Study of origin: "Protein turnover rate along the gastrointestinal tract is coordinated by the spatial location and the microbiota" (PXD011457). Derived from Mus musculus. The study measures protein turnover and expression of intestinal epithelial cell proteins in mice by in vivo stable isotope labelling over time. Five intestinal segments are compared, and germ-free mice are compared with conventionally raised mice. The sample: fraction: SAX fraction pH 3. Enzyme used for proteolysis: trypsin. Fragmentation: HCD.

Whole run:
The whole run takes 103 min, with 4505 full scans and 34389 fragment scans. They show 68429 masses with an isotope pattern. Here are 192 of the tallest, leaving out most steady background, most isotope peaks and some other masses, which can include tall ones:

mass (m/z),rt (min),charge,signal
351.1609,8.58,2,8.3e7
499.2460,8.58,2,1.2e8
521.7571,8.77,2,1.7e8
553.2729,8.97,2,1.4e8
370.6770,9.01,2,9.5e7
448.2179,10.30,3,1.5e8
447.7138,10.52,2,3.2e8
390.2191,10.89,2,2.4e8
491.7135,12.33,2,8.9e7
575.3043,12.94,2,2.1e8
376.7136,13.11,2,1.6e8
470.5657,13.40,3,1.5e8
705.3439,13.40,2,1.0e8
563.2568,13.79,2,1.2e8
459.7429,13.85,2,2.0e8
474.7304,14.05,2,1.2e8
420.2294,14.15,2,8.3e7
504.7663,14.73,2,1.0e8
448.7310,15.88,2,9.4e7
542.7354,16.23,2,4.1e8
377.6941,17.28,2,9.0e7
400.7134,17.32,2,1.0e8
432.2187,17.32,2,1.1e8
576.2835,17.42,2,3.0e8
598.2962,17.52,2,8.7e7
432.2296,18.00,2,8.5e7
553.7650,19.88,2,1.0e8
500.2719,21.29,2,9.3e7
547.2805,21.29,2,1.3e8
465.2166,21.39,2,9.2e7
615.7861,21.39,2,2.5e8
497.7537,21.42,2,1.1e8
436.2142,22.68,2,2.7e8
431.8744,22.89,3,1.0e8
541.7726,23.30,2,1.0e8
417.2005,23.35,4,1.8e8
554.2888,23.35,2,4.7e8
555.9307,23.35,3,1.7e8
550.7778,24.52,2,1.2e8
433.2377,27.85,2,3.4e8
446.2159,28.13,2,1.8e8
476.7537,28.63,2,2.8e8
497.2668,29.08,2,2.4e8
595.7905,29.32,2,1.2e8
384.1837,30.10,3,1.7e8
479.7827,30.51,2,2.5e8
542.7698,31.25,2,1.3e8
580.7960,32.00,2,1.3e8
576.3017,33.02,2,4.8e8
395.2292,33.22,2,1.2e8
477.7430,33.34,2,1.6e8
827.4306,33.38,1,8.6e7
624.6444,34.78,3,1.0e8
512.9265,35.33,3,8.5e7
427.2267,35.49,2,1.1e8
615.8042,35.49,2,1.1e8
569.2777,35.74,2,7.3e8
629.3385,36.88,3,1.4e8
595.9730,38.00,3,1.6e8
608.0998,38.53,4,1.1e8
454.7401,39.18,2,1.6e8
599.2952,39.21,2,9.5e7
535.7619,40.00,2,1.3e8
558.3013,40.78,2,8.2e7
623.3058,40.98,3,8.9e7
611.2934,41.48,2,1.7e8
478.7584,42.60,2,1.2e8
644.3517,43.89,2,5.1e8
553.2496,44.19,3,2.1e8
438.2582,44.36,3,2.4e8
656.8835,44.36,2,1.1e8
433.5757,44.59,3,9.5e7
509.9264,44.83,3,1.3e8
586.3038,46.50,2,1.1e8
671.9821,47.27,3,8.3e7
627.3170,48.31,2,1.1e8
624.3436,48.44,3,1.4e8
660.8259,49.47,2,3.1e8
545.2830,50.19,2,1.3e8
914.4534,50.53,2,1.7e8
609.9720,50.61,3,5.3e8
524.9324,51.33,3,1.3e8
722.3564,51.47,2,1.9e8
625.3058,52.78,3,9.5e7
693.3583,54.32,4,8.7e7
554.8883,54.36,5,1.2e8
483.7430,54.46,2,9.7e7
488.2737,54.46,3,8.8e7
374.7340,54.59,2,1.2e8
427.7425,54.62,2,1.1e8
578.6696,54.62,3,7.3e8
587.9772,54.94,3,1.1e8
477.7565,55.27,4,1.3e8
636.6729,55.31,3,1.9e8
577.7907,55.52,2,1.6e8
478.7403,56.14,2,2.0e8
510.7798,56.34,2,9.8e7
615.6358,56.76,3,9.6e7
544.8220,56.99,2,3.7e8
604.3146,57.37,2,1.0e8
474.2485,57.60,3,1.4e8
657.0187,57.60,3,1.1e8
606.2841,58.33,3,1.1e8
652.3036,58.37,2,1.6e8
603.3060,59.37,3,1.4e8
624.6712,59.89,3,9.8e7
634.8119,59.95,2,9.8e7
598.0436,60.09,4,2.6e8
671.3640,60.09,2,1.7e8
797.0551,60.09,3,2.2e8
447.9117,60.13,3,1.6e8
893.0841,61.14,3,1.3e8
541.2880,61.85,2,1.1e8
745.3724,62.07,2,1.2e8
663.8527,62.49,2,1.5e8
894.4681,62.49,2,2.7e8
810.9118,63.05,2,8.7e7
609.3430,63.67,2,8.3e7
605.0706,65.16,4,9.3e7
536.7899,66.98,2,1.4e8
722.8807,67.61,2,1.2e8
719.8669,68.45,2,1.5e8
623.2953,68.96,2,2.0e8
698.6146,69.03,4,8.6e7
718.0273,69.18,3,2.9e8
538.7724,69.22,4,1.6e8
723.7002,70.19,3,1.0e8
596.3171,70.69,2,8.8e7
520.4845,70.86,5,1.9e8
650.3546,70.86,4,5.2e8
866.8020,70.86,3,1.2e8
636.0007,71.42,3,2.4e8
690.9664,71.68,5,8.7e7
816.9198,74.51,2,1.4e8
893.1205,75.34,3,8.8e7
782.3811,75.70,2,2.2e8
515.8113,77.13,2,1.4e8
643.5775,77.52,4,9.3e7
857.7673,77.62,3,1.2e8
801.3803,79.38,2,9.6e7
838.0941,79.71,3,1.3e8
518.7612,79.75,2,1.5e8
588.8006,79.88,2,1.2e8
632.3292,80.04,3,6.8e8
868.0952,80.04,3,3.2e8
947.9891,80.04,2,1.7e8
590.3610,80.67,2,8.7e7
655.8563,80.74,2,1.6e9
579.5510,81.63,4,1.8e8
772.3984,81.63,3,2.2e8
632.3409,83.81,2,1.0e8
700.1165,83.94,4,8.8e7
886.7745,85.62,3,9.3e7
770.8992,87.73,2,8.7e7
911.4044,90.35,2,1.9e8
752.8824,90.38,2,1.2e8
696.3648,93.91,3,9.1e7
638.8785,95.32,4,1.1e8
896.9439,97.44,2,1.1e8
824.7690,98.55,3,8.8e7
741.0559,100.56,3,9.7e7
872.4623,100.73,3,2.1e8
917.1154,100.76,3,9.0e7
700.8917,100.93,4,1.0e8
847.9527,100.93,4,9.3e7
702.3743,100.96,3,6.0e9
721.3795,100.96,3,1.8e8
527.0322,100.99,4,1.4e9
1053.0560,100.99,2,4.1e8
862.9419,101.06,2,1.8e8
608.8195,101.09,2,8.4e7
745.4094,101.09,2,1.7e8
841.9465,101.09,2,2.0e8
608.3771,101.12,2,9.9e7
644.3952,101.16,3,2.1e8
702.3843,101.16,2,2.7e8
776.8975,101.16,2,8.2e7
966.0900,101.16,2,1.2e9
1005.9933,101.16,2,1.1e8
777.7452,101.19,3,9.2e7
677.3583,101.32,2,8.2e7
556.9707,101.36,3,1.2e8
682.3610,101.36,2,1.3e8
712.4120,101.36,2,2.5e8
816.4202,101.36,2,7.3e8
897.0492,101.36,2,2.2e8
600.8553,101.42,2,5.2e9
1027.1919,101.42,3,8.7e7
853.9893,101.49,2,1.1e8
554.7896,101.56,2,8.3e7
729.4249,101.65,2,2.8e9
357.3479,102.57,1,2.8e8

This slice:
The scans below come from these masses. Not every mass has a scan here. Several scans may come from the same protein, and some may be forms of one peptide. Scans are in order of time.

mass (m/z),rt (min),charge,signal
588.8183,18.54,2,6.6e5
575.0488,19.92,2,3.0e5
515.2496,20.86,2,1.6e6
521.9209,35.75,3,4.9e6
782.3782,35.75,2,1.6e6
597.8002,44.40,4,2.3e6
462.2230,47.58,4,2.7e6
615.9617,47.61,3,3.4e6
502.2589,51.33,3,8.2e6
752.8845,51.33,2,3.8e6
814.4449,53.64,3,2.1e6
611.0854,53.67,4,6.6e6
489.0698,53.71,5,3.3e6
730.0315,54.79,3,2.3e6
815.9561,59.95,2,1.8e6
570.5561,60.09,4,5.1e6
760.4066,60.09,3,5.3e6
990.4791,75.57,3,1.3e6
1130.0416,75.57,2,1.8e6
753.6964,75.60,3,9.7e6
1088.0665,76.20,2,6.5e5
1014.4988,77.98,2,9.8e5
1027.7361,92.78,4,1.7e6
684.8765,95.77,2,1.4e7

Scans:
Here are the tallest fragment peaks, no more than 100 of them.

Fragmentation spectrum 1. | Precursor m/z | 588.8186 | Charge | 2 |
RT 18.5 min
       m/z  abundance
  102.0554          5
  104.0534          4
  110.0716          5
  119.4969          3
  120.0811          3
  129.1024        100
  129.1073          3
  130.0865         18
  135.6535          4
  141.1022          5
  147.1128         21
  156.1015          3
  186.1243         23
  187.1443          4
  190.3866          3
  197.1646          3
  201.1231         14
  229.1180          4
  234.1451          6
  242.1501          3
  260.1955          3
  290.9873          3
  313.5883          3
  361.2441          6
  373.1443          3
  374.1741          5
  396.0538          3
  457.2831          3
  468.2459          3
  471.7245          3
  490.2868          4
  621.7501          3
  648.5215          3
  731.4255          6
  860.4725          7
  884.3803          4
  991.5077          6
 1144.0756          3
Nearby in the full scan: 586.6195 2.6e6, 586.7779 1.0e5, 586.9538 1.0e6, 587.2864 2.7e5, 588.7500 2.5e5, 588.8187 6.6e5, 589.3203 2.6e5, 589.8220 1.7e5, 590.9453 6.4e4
Suggested sequence: GKMELQETIK
Conf.: 99%
Next best: none
From: NADH dehydrogenase [ubiquinone] 1 alpha subcomplex subunit 6 (Ndufa6, Q9CQZ5)
Fragment annotation:
- immonium E, 102.06
- immonium M, 104.05
- y1-H2O, 129.10
- y1-NH3, 130.09
- y1, 147.11
- b2, 186.12
- y2, 260.20
- y3, 361.24
- internal-MEL, 374.17
- y4, 490.29
- y6, 731.43
- y7, 860.47
- y8, 991.51

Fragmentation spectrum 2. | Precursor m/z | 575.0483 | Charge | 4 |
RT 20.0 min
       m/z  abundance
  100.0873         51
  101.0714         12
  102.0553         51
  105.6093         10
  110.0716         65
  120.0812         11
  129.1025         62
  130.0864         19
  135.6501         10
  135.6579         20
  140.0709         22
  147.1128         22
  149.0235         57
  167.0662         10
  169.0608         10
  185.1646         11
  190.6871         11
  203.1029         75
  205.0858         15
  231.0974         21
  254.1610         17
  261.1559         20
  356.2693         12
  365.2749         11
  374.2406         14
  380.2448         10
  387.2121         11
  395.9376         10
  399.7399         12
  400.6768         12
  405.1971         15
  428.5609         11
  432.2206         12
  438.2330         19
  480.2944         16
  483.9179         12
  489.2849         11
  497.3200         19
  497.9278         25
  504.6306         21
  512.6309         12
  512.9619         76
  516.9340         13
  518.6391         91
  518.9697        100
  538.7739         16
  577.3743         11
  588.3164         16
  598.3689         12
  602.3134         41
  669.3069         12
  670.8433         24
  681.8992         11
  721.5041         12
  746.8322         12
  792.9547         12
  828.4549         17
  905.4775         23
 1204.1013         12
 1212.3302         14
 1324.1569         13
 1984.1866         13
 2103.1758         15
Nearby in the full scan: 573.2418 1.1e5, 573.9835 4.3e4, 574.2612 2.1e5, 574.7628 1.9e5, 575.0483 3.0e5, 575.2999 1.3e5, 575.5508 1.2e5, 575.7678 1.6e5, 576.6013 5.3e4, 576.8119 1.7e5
Suggested sequence: QRTHVMRFFHETETPRPK
Conf.: 90%
Next best: none
From: NADH dehydrogenase [ubiquinone] 1 alpha subcomplex subunit 6 (Ndufa6, Q9CQZ5)
Fragment annotation:
- a1, 101.07
- immonium E, 102.06
- immonium H, 110.07
- immonium F, 120.08
- y1-H2O, 129.10
- y1-NH3, 130.09
- y1, 147.11
- y4-NH3, 480.29
- y4, 497.32
- y9-H2O^2, 538.77
- y5, 598.37
- b9^2, 602.31
- b10^2, 670.84
- y7, 828.45

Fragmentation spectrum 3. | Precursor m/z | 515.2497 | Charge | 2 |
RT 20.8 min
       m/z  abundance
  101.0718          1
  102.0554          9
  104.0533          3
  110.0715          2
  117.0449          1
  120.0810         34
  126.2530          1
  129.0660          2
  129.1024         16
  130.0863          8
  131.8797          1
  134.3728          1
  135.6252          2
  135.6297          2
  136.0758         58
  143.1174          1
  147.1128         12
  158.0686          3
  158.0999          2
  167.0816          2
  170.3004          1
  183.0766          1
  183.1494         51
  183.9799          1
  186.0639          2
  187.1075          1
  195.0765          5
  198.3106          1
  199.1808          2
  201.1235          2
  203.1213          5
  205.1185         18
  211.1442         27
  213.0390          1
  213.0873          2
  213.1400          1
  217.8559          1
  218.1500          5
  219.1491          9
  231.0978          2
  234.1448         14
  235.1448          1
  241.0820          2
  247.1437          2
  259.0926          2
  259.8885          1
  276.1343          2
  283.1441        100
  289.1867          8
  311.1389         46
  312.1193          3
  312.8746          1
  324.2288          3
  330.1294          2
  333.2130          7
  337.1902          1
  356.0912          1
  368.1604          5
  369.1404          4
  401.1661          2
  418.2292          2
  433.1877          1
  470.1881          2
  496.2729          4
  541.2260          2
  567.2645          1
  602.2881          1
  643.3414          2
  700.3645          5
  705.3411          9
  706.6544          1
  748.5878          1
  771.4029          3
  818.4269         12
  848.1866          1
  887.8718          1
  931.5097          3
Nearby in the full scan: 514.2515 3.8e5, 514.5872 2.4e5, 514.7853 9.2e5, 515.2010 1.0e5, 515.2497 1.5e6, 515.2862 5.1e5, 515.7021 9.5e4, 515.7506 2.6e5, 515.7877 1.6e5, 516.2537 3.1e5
Suggested sequence: EEAGFYVSK
Conf.: 99%
Next best: none
From: Serine/threonine-protein kinase/endoribonuclease IRE2 (Ern2, Q9Z2E3)
Fragment annotation:
- a1, 102.06
- immonium F, 120.08
- y1-H2O, 129.10
- y1-NH3, 130.09
- immonium Y, 136.08
- y1, 147.11
- a2, 231.10
- y2, 234.14
- b2-H2O, 241.08
- b2, 259.09
- internal-AGF, 276.13
- b3-H2O, 312.12
- b3, 330.13
- y3, 333.21
- internal-GFY, 368.16
- b4-H2O, 369.14
- y4, 496.27
- y5, 643.34
- y6, 700.36
- y7, 771.40

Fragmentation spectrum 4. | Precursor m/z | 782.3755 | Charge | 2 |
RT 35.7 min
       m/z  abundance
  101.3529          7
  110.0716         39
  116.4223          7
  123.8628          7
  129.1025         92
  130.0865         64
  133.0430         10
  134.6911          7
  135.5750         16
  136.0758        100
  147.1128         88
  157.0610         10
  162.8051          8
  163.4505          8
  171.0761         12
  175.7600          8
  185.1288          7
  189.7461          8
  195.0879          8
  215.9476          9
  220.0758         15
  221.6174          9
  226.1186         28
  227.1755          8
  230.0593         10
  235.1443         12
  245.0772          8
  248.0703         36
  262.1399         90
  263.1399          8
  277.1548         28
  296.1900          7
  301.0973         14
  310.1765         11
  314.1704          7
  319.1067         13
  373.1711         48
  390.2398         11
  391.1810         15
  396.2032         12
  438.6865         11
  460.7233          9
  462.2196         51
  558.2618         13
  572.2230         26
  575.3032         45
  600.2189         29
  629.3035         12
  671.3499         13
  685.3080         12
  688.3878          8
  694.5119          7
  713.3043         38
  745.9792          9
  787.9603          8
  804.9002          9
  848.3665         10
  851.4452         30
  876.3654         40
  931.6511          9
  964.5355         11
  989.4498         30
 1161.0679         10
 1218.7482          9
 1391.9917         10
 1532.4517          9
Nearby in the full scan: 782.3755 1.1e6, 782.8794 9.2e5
Suggested sequence: C(+57.02)SASGHLYILAEDK
Conf.: 99%
Next best: none
From: Isoleucine--tRNA ligase, mitochondrial (Iars2, Q8BIJ6)
Fragment annotation:
- immonium H, 110.07
- y1-H2O, 129.10
- y1-NH3, 130.09
- a1, 133.04
- immonium Y, 136.08
- y1, 147.11
- internal-LA, 185.13
- internal-GH, 195.09
- a2, 220.08
- internal-IL, 227.18
- b2-H2O, 230.06
- internal-ED, 245.08
- b2, 248.07
- y2, 262.14
- internal-LY, 277.15
- b3-H2O, 301.10
- internal-LAE, 314.17
- b3, 319.11
- y3-H2O, 373.17
- internal-LYI, 390.24
- y3, 391.18
- b8^2, 438.69
- y4, 462.22
- a6, 572.22
- y5, 575.30
- b6, 600.22
- a7, 685.31
- y6, 688.39
- b7, 713.30
- a8, 848.37
- y7, 851.45
- b8, 876.37
- y8, 964.54
- b9, 989.45

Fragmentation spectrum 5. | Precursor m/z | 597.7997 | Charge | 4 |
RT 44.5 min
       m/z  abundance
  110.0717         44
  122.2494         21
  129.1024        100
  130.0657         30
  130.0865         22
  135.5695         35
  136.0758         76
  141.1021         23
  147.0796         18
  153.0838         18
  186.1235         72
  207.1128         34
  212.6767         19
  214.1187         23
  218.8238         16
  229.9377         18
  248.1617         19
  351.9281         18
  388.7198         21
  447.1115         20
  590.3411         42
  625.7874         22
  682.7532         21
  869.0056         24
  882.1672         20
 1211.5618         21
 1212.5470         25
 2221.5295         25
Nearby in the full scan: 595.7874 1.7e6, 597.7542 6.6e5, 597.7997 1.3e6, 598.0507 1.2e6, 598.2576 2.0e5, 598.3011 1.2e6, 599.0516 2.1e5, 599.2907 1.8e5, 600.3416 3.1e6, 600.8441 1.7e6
Suggested sequence: NVLKEENIVHSYPC(+57.02)DWRTK
Conf.: 60%
Next best: anything else 40%
From: Isoleucine--tRNA ligase, mitochondrial (Iars2, Q8BIJ6), if the peptide is right
Fragment annotation:
- immonium H, 110.07
- y1-H2O, 129.10
- y1-NH3, 130.09
- immonium Y, 136.08
- a2, 186.12
- b2, 214.12
- y2, 248.16
- y4, 590.34
- y9, 1212.55

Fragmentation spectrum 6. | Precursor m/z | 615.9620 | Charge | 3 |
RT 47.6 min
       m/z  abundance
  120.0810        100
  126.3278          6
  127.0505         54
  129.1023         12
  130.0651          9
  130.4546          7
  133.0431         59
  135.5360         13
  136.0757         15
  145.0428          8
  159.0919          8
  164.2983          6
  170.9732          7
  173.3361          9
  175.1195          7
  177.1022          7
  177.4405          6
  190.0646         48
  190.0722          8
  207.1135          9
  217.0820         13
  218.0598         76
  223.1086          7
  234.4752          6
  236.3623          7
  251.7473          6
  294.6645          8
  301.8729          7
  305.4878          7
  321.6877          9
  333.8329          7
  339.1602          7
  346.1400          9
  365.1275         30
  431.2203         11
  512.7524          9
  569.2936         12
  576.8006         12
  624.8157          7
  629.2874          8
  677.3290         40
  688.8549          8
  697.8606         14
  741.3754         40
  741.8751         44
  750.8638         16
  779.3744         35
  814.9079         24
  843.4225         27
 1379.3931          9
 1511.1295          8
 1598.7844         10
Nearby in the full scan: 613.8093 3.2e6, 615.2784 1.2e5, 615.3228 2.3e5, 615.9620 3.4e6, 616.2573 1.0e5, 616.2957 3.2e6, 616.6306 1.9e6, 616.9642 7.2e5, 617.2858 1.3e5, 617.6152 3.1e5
Suggested sequence: C(+57.02)GFSELYSWQRERK
Conf.: 90%
Next best: none
From: Isoleucine--tRNA ligase, mitochondrial (Iars2, Q8BIJ6)
Fragment annotation:
- immonium F, 120.08
- y1-H2O, 129.10
- a1, 133.04
- immonium Y, 136.08
- immonium W, 159.09
- a2, 190.06
- internal-SE, 217.08
- b2, 218.06
- b3, 365.13
- y8^2, 576.80
- y10-H2O^2, 688.85
- y10^2, 697.86
- y11^2, 741.38
- y11^2 isotope, 741.88
- y12^2, 814.91
- y13^2, 843.42

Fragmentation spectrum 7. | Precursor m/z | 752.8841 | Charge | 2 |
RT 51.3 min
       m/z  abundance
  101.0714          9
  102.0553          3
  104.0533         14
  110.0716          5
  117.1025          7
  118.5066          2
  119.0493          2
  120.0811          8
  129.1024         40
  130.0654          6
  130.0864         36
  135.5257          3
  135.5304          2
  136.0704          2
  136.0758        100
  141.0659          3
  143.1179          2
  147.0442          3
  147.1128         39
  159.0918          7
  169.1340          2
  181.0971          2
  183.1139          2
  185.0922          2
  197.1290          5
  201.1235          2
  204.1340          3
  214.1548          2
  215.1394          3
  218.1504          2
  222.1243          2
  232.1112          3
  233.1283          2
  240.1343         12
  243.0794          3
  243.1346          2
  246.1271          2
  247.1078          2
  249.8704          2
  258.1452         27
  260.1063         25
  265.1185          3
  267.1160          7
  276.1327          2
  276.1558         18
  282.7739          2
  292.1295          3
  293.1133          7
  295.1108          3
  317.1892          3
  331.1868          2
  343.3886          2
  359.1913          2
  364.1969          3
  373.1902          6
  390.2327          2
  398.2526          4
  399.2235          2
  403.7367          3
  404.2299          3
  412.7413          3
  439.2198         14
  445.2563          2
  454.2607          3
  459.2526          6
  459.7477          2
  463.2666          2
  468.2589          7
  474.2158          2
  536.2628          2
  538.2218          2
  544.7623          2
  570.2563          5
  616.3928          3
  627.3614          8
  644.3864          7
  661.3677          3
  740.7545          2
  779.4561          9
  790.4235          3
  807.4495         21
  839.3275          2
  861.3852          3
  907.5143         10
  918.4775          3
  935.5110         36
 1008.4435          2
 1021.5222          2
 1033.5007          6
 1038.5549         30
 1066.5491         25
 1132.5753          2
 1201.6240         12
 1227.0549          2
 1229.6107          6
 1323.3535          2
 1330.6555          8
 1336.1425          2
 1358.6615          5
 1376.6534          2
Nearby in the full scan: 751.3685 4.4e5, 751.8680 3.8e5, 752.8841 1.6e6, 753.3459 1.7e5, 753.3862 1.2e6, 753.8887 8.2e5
Suggested sequence: QLRVFYQMYEK
Conf.: 99%
Next best: none
From: Isoleucine--tRNA ligase, mitochondrial (Iars2, Q8BIJ6)
Fragment annotation:
- a1, 101.07
- immonium E, 102.06
- immonium M, 104.05
- immonium F, 120.08
- y1-H2O, 129.10
- y1-NH3, 130.09
- immonium Y, 136.08
- y1, 147.11
- a2, 214.15
- internal-QM-CO, 232.11
- y2-H2O, 258.15
- internal-QM, 260.11
- internal-YE-CO, 265.12
- internal-MY-CO, 267.12
- y2, 276.16
- internal-YQ, 292.13
- internal-YE, 293.11
- internal-MY, 295.11
- b3, 398.25
- b6^2, 404.23
- y3, 439.22
- b7-H2O^2, 459.25
- b7-NH3^2, 459.75
- b7^2, 468.26
- y4, 570.26
- a5, 616.39
- b5-NH3, 627.36
- b5, 644.39
- a6, 779.46
- b6-NH3, 790.42
- b6, 807.45
- y6, 861.39
- a7, 907.51
- b7-NH3, 918.48
- b7, 935.51
- y7, 1008.44
- a8, 1038.55
- b8, 1066.55
- a9, 1201.62
- b9, 1229.61
- a10, 1330.66
- b10, 1358.66

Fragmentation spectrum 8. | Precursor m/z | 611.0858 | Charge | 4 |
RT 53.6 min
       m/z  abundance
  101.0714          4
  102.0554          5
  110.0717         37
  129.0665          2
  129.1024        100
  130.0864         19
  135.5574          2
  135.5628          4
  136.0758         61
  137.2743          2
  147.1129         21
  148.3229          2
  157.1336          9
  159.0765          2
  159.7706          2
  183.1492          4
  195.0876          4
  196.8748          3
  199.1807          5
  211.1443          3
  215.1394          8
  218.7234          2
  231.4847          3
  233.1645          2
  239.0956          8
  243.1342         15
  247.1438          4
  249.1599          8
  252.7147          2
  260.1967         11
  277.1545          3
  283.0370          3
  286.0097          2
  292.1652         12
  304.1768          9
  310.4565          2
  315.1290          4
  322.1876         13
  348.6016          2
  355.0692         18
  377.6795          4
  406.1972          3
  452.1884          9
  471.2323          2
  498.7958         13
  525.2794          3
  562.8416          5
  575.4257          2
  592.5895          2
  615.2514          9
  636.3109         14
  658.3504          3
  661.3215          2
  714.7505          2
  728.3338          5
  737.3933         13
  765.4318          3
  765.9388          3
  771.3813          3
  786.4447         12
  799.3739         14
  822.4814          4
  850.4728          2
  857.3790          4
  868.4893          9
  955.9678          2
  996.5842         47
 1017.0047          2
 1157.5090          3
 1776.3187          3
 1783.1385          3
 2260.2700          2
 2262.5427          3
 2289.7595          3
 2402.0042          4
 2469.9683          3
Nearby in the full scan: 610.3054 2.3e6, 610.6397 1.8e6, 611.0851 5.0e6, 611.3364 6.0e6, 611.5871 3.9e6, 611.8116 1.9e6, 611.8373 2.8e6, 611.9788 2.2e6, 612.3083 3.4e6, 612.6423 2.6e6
Suggested sequence: ALHGEQYLELYKPLPRSGELK
Conf.: 90%
Next best: none
From: Peroxisomal multifunctional enzyme type 2 (Hsd17b4, P51660)
Fragment annotation:
- immonium Q, 101.07
- immonium E, 102.06
- immonium H, 110.07
- y1-H2O, 129.10
- y1-NH3, 130.09
- immonium Y, 136.08
- y1, 147.11
- a2, 157.13
- internal-PL-CO, 183.15
- internal-HG, 195.09
- internal-PL, 211.14
- internal-LE-CO, 215.14
- internal-LE, 243.13
- internal-YL-CO, 249.16
- y2, 260.20
- internal-YL, 277.15
- internal-YK, 292.17
- b3-H2O, 304.18
- internal-GEQ, 315.13
- b3, 322.19
- internal-YLE, 406.20
- internal-HGEQ, 452.19
- y9^2, 498.80
- y10^2, 562.84
- b6, 636.31
- y13^2, 765.43
- y13^2 isotope, 765.94
- a7, 771.38
- y7, 786.44
- b7, 799.37
- y9, 996.58

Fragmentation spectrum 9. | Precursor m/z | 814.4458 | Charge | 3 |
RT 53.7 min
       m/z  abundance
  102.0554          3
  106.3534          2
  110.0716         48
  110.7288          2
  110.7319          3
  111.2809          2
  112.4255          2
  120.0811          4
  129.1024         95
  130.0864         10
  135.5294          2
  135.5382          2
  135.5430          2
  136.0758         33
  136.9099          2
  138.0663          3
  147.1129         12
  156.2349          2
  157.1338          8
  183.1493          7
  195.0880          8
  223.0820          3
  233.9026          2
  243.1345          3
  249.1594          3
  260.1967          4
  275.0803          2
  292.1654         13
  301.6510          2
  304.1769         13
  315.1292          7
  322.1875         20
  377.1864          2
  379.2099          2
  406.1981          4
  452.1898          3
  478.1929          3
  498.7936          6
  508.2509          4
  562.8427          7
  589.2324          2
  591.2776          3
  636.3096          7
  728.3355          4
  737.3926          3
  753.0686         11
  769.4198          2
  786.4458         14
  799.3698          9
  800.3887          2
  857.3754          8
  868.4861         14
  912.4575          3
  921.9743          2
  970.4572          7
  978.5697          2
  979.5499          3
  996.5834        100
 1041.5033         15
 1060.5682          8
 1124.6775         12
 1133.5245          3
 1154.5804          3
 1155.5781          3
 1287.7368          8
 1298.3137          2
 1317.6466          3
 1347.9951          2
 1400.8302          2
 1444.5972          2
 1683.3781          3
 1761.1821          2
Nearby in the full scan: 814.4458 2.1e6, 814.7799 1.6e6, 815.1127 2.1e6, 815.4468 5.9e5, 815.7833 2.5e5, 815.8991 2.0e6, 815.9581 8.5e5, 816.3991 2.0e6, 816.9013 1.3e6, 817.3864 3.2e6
Same neutral mass as scan 8, in a different charge state and at about the same time. The peaks in common include scan 8's b6, b7, y1, y2, y7, y9, y9^2 and y10^2.
Suggested sequence: ALHGEQYLELYKPLPRSGELK
Conf.: 99%
Next best: none
From: Peroxisomal multifunctional enzyme type 2 (Hsd17b4, P51660)
Fragment annotation:
- immonium E, 102.06
- immonium H, 110.07
- y1-H2O, 129.10
- y1-NH3, 130.09
- immonium Y, 136.08
- y1, 147.11
- a2, 157.13
- internal-HG, 195.09
- internal-LE, 243.13
- y2, 260.20
- internal-YK, 292.17
- b3-H2O, 304.18
- internal-GEQ, 315.13
- b3, 322.19
- b4, 379.21
- internal-YLE, 406.20
- internal-HGEQ, 452.19
- internal-GEQY, 478.19
- y9^2, 498.79
- b5, 508.25
- y10^2, 562.84
- b6, 636.31
- y19^3, 753.07
- y7-NH3, 769.42
- y7, 786.45
- b7, 799.37
- b8, 912.46
- y9-H2O, 978.57
- y9-NH3, 979.55
- y9, 996.58
- b9, 1041.50
- y18^2, 1060.57
- y10, 1124.68
- b10, 1154.58
- b10 isotope, 1155.58
- y11, 1287.74
- b11, 1317.65
- y12, 1400.83

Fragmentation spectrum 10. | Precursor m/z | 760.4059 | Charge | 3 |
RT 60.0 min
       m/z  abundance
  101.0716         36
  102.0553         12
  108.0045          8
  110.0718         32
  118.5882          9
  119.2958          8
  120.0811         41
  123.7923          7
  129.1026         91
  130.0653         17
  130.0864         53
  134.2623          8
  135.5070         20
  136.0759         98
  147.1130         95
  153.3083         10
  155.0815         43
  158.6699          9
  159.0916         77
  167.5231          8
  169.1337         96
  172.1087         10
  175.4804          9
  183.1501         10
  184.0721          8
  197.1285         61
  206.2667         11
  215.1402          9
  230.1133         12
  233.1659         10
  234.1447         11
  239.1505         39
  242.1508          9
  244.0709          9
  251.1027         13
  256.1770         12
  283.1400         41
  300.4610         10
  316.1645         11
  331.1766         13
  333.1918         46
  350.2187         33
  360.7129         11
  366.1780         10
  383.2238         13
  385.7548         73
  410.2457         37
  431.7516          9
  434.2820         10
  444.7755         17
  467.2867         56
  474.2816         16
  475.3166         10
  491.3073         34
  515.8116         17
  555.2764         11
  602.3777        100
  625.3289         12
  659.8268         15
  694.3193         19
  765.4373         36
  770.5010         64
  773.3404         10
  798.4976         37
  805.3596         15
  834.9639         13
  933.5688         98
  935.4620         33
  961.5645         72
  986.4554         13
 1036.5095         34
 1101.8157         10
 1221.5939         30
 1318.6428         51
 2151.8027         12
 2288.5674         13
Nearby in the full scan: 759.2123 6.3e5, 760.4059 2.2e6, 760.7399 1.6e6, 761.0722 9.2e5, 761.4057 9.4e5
Suggested sequence: VRFAKPVYPGQTLQTEMWK
Conf.: 99%
Next best: none
From: Peroxisomal multifunctional enzyme type 2 (Hsd17b4, P51660)
Fragment annotation:
- immonium Q, 101.07
- immonium E, 102.06
- b2-NH3^2, 120.08
- y1-H2O, 129.10
- y1-NH3, 130.09
- immonium Y, 136.08
- y1, 147.11
- internal-PG, 155.08
- immonium W, 159.09
- internal-PV-CO, 169.13
- internal-PV, 197.13
- internal-TL, 215.14
- internal-QT, 230.11
- b2-NH3, 239.15
- internal-LQ, 242.15
- b2, 256.18
- internal-PGQ, 283.14
- y2-NH3, 316.16
- y2, 333.19
- b6^2, 350.22
- b4, 474.28
- b5, 602.38
- internal-PGQTLQ, 625.33
- y11^2, 659.83
- y5, 694.32
- a7, 770.50
- b7, 798.50
- y6-NH3, 805.36
- b15-H2O^2, 834.96
- a8, 933.57
- y7, 935.46
- b8, 961.56
- y8, 1036.51
- y10, 1221.59
- y11, 1318.64

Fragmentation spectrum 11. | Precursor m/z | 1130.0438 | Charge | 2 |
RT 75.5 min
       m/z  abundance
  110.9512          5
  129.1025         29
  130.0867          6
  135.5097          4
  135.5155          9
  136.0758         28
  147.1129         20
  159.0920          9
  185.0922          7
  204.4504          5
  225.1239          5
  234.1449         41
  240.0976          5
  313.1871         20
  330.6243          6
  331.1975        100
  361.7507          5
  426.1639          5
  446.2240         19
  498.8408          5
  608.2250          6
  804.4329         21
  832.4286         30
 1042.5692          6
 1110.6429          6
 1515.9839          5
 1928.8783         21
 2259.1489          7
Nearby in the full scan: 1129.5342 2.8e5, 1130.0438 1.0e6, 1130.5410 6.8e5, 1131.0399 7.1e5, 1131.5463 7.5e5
Suggested sequence: YREVNGLPIMESNYFDPSK
Conf.: 90%
Next best: none
From: NADH dehydrogenase [ubiquinone] 1 beta subcomplex subunit 11, mitochondrial (Ndufb11, O09111)
Fragment annotation:
- y1-H2O, 129.10
- y1-NH3, 130.09
- immonium Y, 136.08
- y1, 147.11
- internal-PS, 185.09
- y2, 234.14
- y3-H2O, 313.19
- y3, 331.20
- internal-YFD, 426.16
- y4, 446.22
- a7, 804.43
- b7, 832.43
- b9, 1042.57
- b16, 1928.88

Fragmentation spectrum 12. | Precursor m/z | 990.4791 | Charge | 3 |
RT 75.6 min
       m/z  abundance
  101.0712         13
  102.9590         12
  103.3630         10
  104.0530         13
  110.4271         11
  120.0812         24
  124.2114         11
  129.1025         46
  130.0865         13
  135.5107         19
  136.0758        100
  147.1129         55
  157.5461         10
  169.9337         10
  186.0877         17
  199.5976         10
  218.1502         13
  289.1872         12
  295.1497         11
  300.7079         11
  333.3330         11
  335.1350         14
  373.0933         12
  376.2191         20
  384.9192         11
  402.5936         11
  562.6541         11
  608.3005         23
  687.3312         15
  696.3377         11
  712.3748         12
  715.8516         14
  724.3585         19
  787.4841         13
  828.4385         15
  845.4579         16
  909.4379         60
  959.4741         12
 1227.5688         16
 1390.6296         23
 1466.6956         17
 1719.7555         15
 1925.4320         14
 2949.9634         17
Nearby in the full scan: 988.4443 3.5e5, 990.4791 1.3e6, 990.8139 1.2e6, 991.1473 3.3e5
Suggested sequence: QNYGRILMTSSASGIYGNFGQANYSAAK
Conf.: 90%
Next best: none
From: Peroxisomal multifunctional enzyme type 2 (Hsd17b4, P51660)
Fragment annotation:
- a1, 101.07
- immonium M, 104.05
- immonium F, 120.08
- y1-H2O, 129.10
- y1-NH3, 130.09
- immonium Y, 136.08
- y1, 147.11
- internal-GQ, 186.09
- y2, 218.15
- y3, 289.19
- internal-NYG, 335.14
- y4, 376.22
- b13-H2O^2, 696.34
- y7, 724.36
- b7-NH3, 828.44
- b7, 845.46
- y9, 909.44
- b8-NH3, 959.47
- y12, 1227.57
- y13, 1390.63
- b14, 1466.70

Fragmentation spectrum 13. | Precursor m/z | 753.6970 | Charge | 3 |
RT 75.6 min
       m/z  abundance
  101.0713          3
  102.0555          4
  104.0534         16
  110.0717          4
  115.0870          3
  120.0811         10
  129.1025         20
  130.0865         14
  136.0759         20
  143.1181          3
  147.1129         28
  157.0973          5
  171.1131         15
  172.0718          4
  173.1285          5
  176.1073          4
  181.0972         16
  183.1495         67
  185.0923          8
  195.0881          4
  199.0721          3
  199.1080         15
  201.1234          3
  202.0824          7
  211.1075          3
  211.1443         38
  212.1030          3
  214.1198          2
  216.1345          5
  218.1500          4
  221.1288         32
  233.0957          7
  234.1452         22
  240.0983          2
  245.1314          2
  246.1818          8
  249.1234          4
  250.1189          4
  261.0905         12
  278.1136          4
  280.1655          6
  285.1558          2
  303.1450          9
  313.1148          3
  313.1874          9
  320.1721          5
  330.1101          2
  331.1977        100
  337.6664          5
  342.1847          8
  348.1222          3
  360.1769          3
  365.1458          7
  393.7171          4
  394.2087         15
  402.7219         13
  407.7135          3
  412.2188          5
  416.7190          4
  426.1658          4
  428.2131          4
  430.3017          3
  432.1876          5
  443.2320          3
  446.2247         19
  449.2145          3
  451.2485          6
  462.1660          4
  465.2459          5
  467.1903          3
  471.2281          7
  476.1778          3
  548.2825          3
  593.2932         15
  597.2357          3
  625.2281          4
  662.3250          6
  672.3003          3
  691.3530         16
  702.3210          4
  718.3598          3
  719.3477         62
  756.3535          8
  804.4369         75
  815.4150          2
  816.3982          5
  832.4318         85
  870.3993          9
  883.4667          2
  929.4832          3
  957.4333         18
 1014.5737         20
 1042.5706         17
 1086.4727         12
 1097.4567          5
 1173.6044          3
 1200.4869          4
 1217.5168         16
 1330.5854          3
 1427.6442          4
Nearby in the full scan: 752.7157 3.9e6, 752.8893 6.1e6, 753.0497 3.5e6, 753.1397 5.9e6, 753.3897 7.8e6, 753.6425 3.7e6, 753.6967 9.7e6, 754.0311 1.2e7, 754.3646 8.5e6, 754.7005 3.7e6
Same neutral mass as scan 11, in a different charge state and at about the same time. The peaks in common include that scan's b7, b9, y1, y2, y3 and y4.
Suggested sequence: YREVNGLPIMESNYFDPSK
Conf.: 99%
Next best: none
From: NADH dehydrogenase [ubiquinone] 1 beta subcomplex subunit 11, mitochondrial (Ndufb11, O09111)
Fragment annotation:
- immonium E, 102.06
- immonium M, 104.05
- immonium F, 120.08
- y1-H2O, 129.10
- y1-NH3, 130.09
- immonium Y, 136.08
- internal-GL-CO, 143.12
- y1, 147.11
- y3-H2O^2, 157.10
- internal-GL, 171.11
- internal-NG, 172.07
- internal-LP-CO, 183.15
- internal-PS, 185.09
- internal-SN, 202.08
- internal-LP, 211.14
- internal-VN, 214.12
- y2-H2O, 216.13
- internal-ME-CO, 233.10
- y2, 234.15
- internal-IM, 245.13
- internal-NY-CO, 250.12
- internal-ME, 261.09
- internal-NY, 278.11
- internal-NGL, 285.16
- b2-NH3, 303.15
- y3-H2O, 313.19
- b2, 320.17
- internal-MES-H2O, 330.11
- y3, 331.20
- internal-PIM, 342.18
- internal-MES, 348.12
- b6^2, 360.18
- internal-SNY, 365.15
- b7-H2O^2, 407.71
- b7^2, 416.72
- internal-YFD, 426.17
- y4-H2O, 428.21
- b3-NH3, 432.19
- y4, 446.22
- b3, 449.21
- internal-MESN, 462.17
- b8^2, 465.25
- internal-PIME, 471.23
- b4, 548.28
- y5, 593.29
- b5, 662.33
- internal-PIMESN, 672.30
- a6, 691.35
- b6-NH3, 702.32
- b6, 719.35
- y6, 756.35
- a7, 804.44
- b7, 832.43
- y7, 870.40
- b8, 929.48
- y8, 957.43
- a9, 1014.57
- b9, 1042.57
- y9, 1086.47
- b10, 1173.60
- y10-NH3, 1200.49
- y10, 1217.52
- y12, 1427.64

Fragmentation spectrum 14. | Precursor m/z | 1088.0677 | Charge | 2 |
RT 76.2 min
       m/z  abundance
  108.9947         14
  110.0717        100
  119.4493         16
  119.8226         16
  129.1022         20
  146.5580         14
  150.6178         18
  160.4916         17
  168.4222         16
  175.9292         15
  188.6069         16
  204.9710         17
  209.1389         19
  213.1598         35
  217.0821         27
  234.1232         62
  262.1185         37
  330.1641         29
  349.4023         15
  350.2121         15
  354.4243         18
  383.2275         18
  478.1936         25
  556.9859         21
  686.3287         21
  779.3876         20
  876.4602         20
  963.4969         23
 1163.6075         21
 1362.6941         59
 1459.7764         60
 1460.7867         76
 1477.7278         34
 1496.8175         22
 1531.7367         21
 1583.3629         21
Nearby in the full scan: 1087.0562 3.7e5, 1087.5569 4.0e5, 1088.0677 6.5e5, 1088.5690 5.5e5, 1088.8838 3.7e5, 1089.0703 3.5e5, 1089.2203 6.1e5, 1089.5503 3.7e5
Suggested sequence: VLSELGVDAQSLSAMEIREK
Conf.: 90%
Next best: none
From: Isoleucine--tRNA ligase, mitochondrial (Iars2, Q8BIJ6)
Fragment annotation:
- y1-H2O, 129.10
- b2, 213.16
- y7, 876.46
- y8, 963.50
- y10, 1163.61
- y12, 1362.69
- y13, 1477.73

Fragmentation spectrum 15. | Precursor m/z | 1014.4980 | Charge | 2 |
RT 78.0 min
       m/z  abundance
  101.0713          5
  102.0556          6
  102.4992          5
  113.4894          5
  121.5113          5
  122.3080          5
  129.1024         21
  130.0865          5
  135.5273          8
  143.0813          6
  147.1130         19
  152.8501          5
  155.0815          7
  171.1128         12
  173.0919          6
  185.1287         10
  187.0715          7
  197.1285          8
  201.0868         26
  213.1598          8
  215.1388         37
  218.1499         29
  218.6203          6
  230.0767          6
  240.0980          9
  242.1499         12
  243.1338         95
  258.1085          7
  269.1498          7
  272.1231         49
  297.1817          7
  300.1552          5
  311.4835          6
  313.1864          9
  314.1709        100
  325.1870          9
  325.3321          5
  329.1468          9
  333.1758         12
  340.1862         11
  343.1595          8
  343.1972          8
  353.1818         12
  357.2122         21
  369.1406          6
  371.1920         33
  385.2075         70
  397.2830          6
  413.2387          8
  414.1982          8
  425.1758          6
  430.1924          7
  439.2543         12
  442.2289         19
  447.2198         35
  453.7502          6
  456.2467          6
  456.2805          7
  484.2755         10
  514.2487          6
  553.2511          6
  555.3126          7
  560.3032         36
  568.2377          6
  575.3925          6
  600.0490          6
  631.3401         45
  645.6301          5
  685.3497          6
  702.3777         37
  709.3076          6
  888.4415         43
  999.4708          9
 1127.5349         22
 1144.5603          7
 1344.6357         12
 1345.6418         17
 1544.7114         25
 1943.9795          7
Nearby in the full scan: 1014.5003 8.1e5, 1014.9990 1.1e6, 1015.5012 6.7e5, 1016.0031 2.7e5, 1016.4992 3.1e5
Suggested sequence: LEAAVAEAEQQGEAALNDAK
Conf.: 50%
Next best: LEGAIAEAEQQGEAALNDAK 45%
From: Keratin, type II cuticular Hb4 (Krt84, Q99M73) (or a close relative), a common contaminant, if the peptide is right
Fragment annotation for the first candidate:
- immonium Q, 101.07
- immonium E, 102.06
- y1-H2O, 129.10
- y1-NH3, 130.09
- internal-AA, 143.08
- y1, 147.11
- internal-AV, 171.11
- internal-EA-CO, 173.09
- internal-AL, 185.13
- internal-GE, 187.07
- internal-EA, 201.09
- a2, 215.14
- y2, 218.15
- internal-ND, 230.08
- internal-EQ-H2O, 240.10
- internal-AAV, 242.15
- b2, 243.13
- internal-EQ, 258.11
- internal-EAA, 272.12
- internal-VAE, 300.16
- internal-AAVA, 313.19
- b3, 314.17
- internal-AEQ, 329.15
- y3, 333.18
- internal-LND, 343.16
- a4, 357.21
- internal-EAAV, 371.19
- b4, 385.21
- internal-ALND, 414.20
- y4-NH3, 430.19
- y4, 447.22
- a5, 456.28
- b5, 484.28
- b6, 555.31
- y5, 560.30
- y6, 631.34
- y7-NH3, 685.35
- y7, 702.38
- y9, 888.44
- y10-NH3, 999.47
- y11-NH3, 1127.53
- y11, 1144.56
- y13, 1344.64
- y13 isotope, 1345.64
- y15, 1544.71

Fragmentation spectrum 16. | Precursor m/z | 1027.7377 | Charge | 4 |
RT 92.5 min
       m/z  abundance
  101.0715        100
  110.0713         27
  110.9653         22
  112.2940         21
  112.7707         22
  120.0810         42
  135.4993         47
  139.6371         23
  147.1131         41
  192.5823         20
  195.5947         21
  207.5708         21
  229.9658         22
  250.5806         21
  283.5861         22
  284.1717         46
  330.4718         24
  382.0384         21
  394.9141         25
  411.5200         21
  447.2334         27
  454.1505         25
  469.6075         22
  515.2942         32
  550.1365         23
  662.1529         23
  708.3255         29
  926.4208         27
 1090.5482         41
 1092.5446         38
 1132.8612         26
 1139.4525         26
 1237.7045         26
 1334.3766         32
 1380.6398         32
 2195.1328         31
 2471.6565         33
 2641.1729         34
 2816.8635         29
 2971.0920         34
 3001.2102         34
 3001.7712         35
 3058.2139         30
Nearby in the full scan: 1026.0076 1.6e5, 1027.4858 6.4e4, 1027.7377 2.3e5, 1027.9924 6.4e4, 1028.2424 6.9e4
Suggested sequence: GPQLFHMDPSGTFVQC(+57.02)DARAIGSASEGAQSSLQEVYHK picked at isotope +2
Conf.: 60%
Next best: anything else 40%
From: Proteasome subunit alpha type-5 (Psma5, Q9Z2U1), if the peptide is right
Fragment annotation:
- immonium Q, 101.07
- immonium H, 110.07
- immonium F, 120.08
- y1, 147.11
- y2, 284.17
- y3, 447.23
- b13^2, 708.33
- b8, 926.42
- y9, 1090.55
- b26^2, 1380.64

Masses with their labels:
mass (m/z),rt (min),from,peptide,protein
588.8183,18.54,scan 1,GKMELQETIK,Ndufa6
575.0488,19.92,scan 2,QRTHVMRFFHETETPRPK,Ndufa6
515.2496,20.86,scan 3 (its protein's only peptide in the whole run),EEAGFYVSK,Ern2 (rests on one peptide)
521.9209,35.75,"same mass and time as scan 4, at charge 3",C(+57.02)SASGHLYILAEDK,Iars2
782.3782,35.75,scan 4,C(+57.02)SASGHLYILAEDK,Iars2
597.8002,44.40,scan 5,NVLKEENIVHSYPC(+57.02)DWRTK (uncertain),"Iars2, if the peptide is right"
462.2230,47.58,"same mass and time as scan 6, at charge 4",C(+57.02)GFSELYSWQRERK,Iars2
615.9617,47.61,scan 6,C(+57.02)GFSELYSWQRERK,Iars2
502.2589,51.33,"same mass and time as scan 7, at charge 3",QLRVFYQMYEK,Iars2
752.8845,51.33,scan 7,QLRVFYQMYEK,Iars2
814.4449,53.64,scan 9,ALHGEQYLELYKPLPRSGELK,Hsd17b4
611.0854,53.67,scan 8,ALHGEQYLELYKPLPRSGELK,Hsd17b4
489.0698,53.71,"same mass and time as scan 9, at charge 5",ALHGEQYLELYKPLPRSGELK,Hsd17b4
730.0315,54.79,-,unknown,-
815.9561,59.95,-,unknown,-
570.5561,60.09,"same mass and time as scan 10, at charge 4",VRFAKPVYPGQTLQTEMWK,Hsd17b4
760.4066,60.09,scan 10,VRFAKPVYPGQTLQTEMWK,Hsd17b4
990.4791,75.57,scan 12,QNYGRILMTSSASGIYGNFGQANYSAAK,Hsd17b4
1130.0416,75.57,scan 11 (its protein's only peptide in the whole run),YREVNGLPIMESNYFDPSK,Ndufb11 (rests on one peptide)
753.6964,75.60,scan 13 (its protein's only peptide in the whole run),YREVNGLPIMESNYFDPSK,Ndufb11 (rests on one peptide)
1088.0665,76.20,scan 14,VLSELGVDAQSLSAMEIREK,Iars2
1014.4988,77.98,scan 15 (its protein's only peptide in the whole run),LEAAVAEAEQQGEAALNDAK (uncertain),"Krt84 (or a close relative), a contaminant, if the peptide is right (rests on one peptide)"
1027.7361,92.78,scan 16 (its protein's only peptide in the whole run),GPQLFHMDPSGTFVQC(+57.02)DARAIGSASEGAQSSLQEVYHK picked at isotope +2 (uncertain),"Psma5, if the peptide is right (rests on one peptide)"
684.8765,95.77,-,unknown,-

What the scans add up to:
- Scans 1 and 2: 2 peptides of NADH dehydrogenase [ubiquinone] 1 alpha subcomplex subunit 6 (Ndufa6, Q9CQZ5). These scans cover residues 89-98 and 102-119 of its 131 residues.
- Scans 4, 6, 7 and 14: 4 peptides of Isoleucine--tRNA ligase, mitochondrial (Iars2, Q8BIJ6). These scans cover residues 91-104, 164-183, 223-233 and 323-336 of its 1012 residues. Scan 5 may belong here too.
- Scans 8, 9, 10 and 12: 3 peptides of Peroxisomal multifunctional enzyme type 2 (Hsd17b4, P51660). These scans cover residues 141-168, 403-423 and 560-578 of its 735 residues.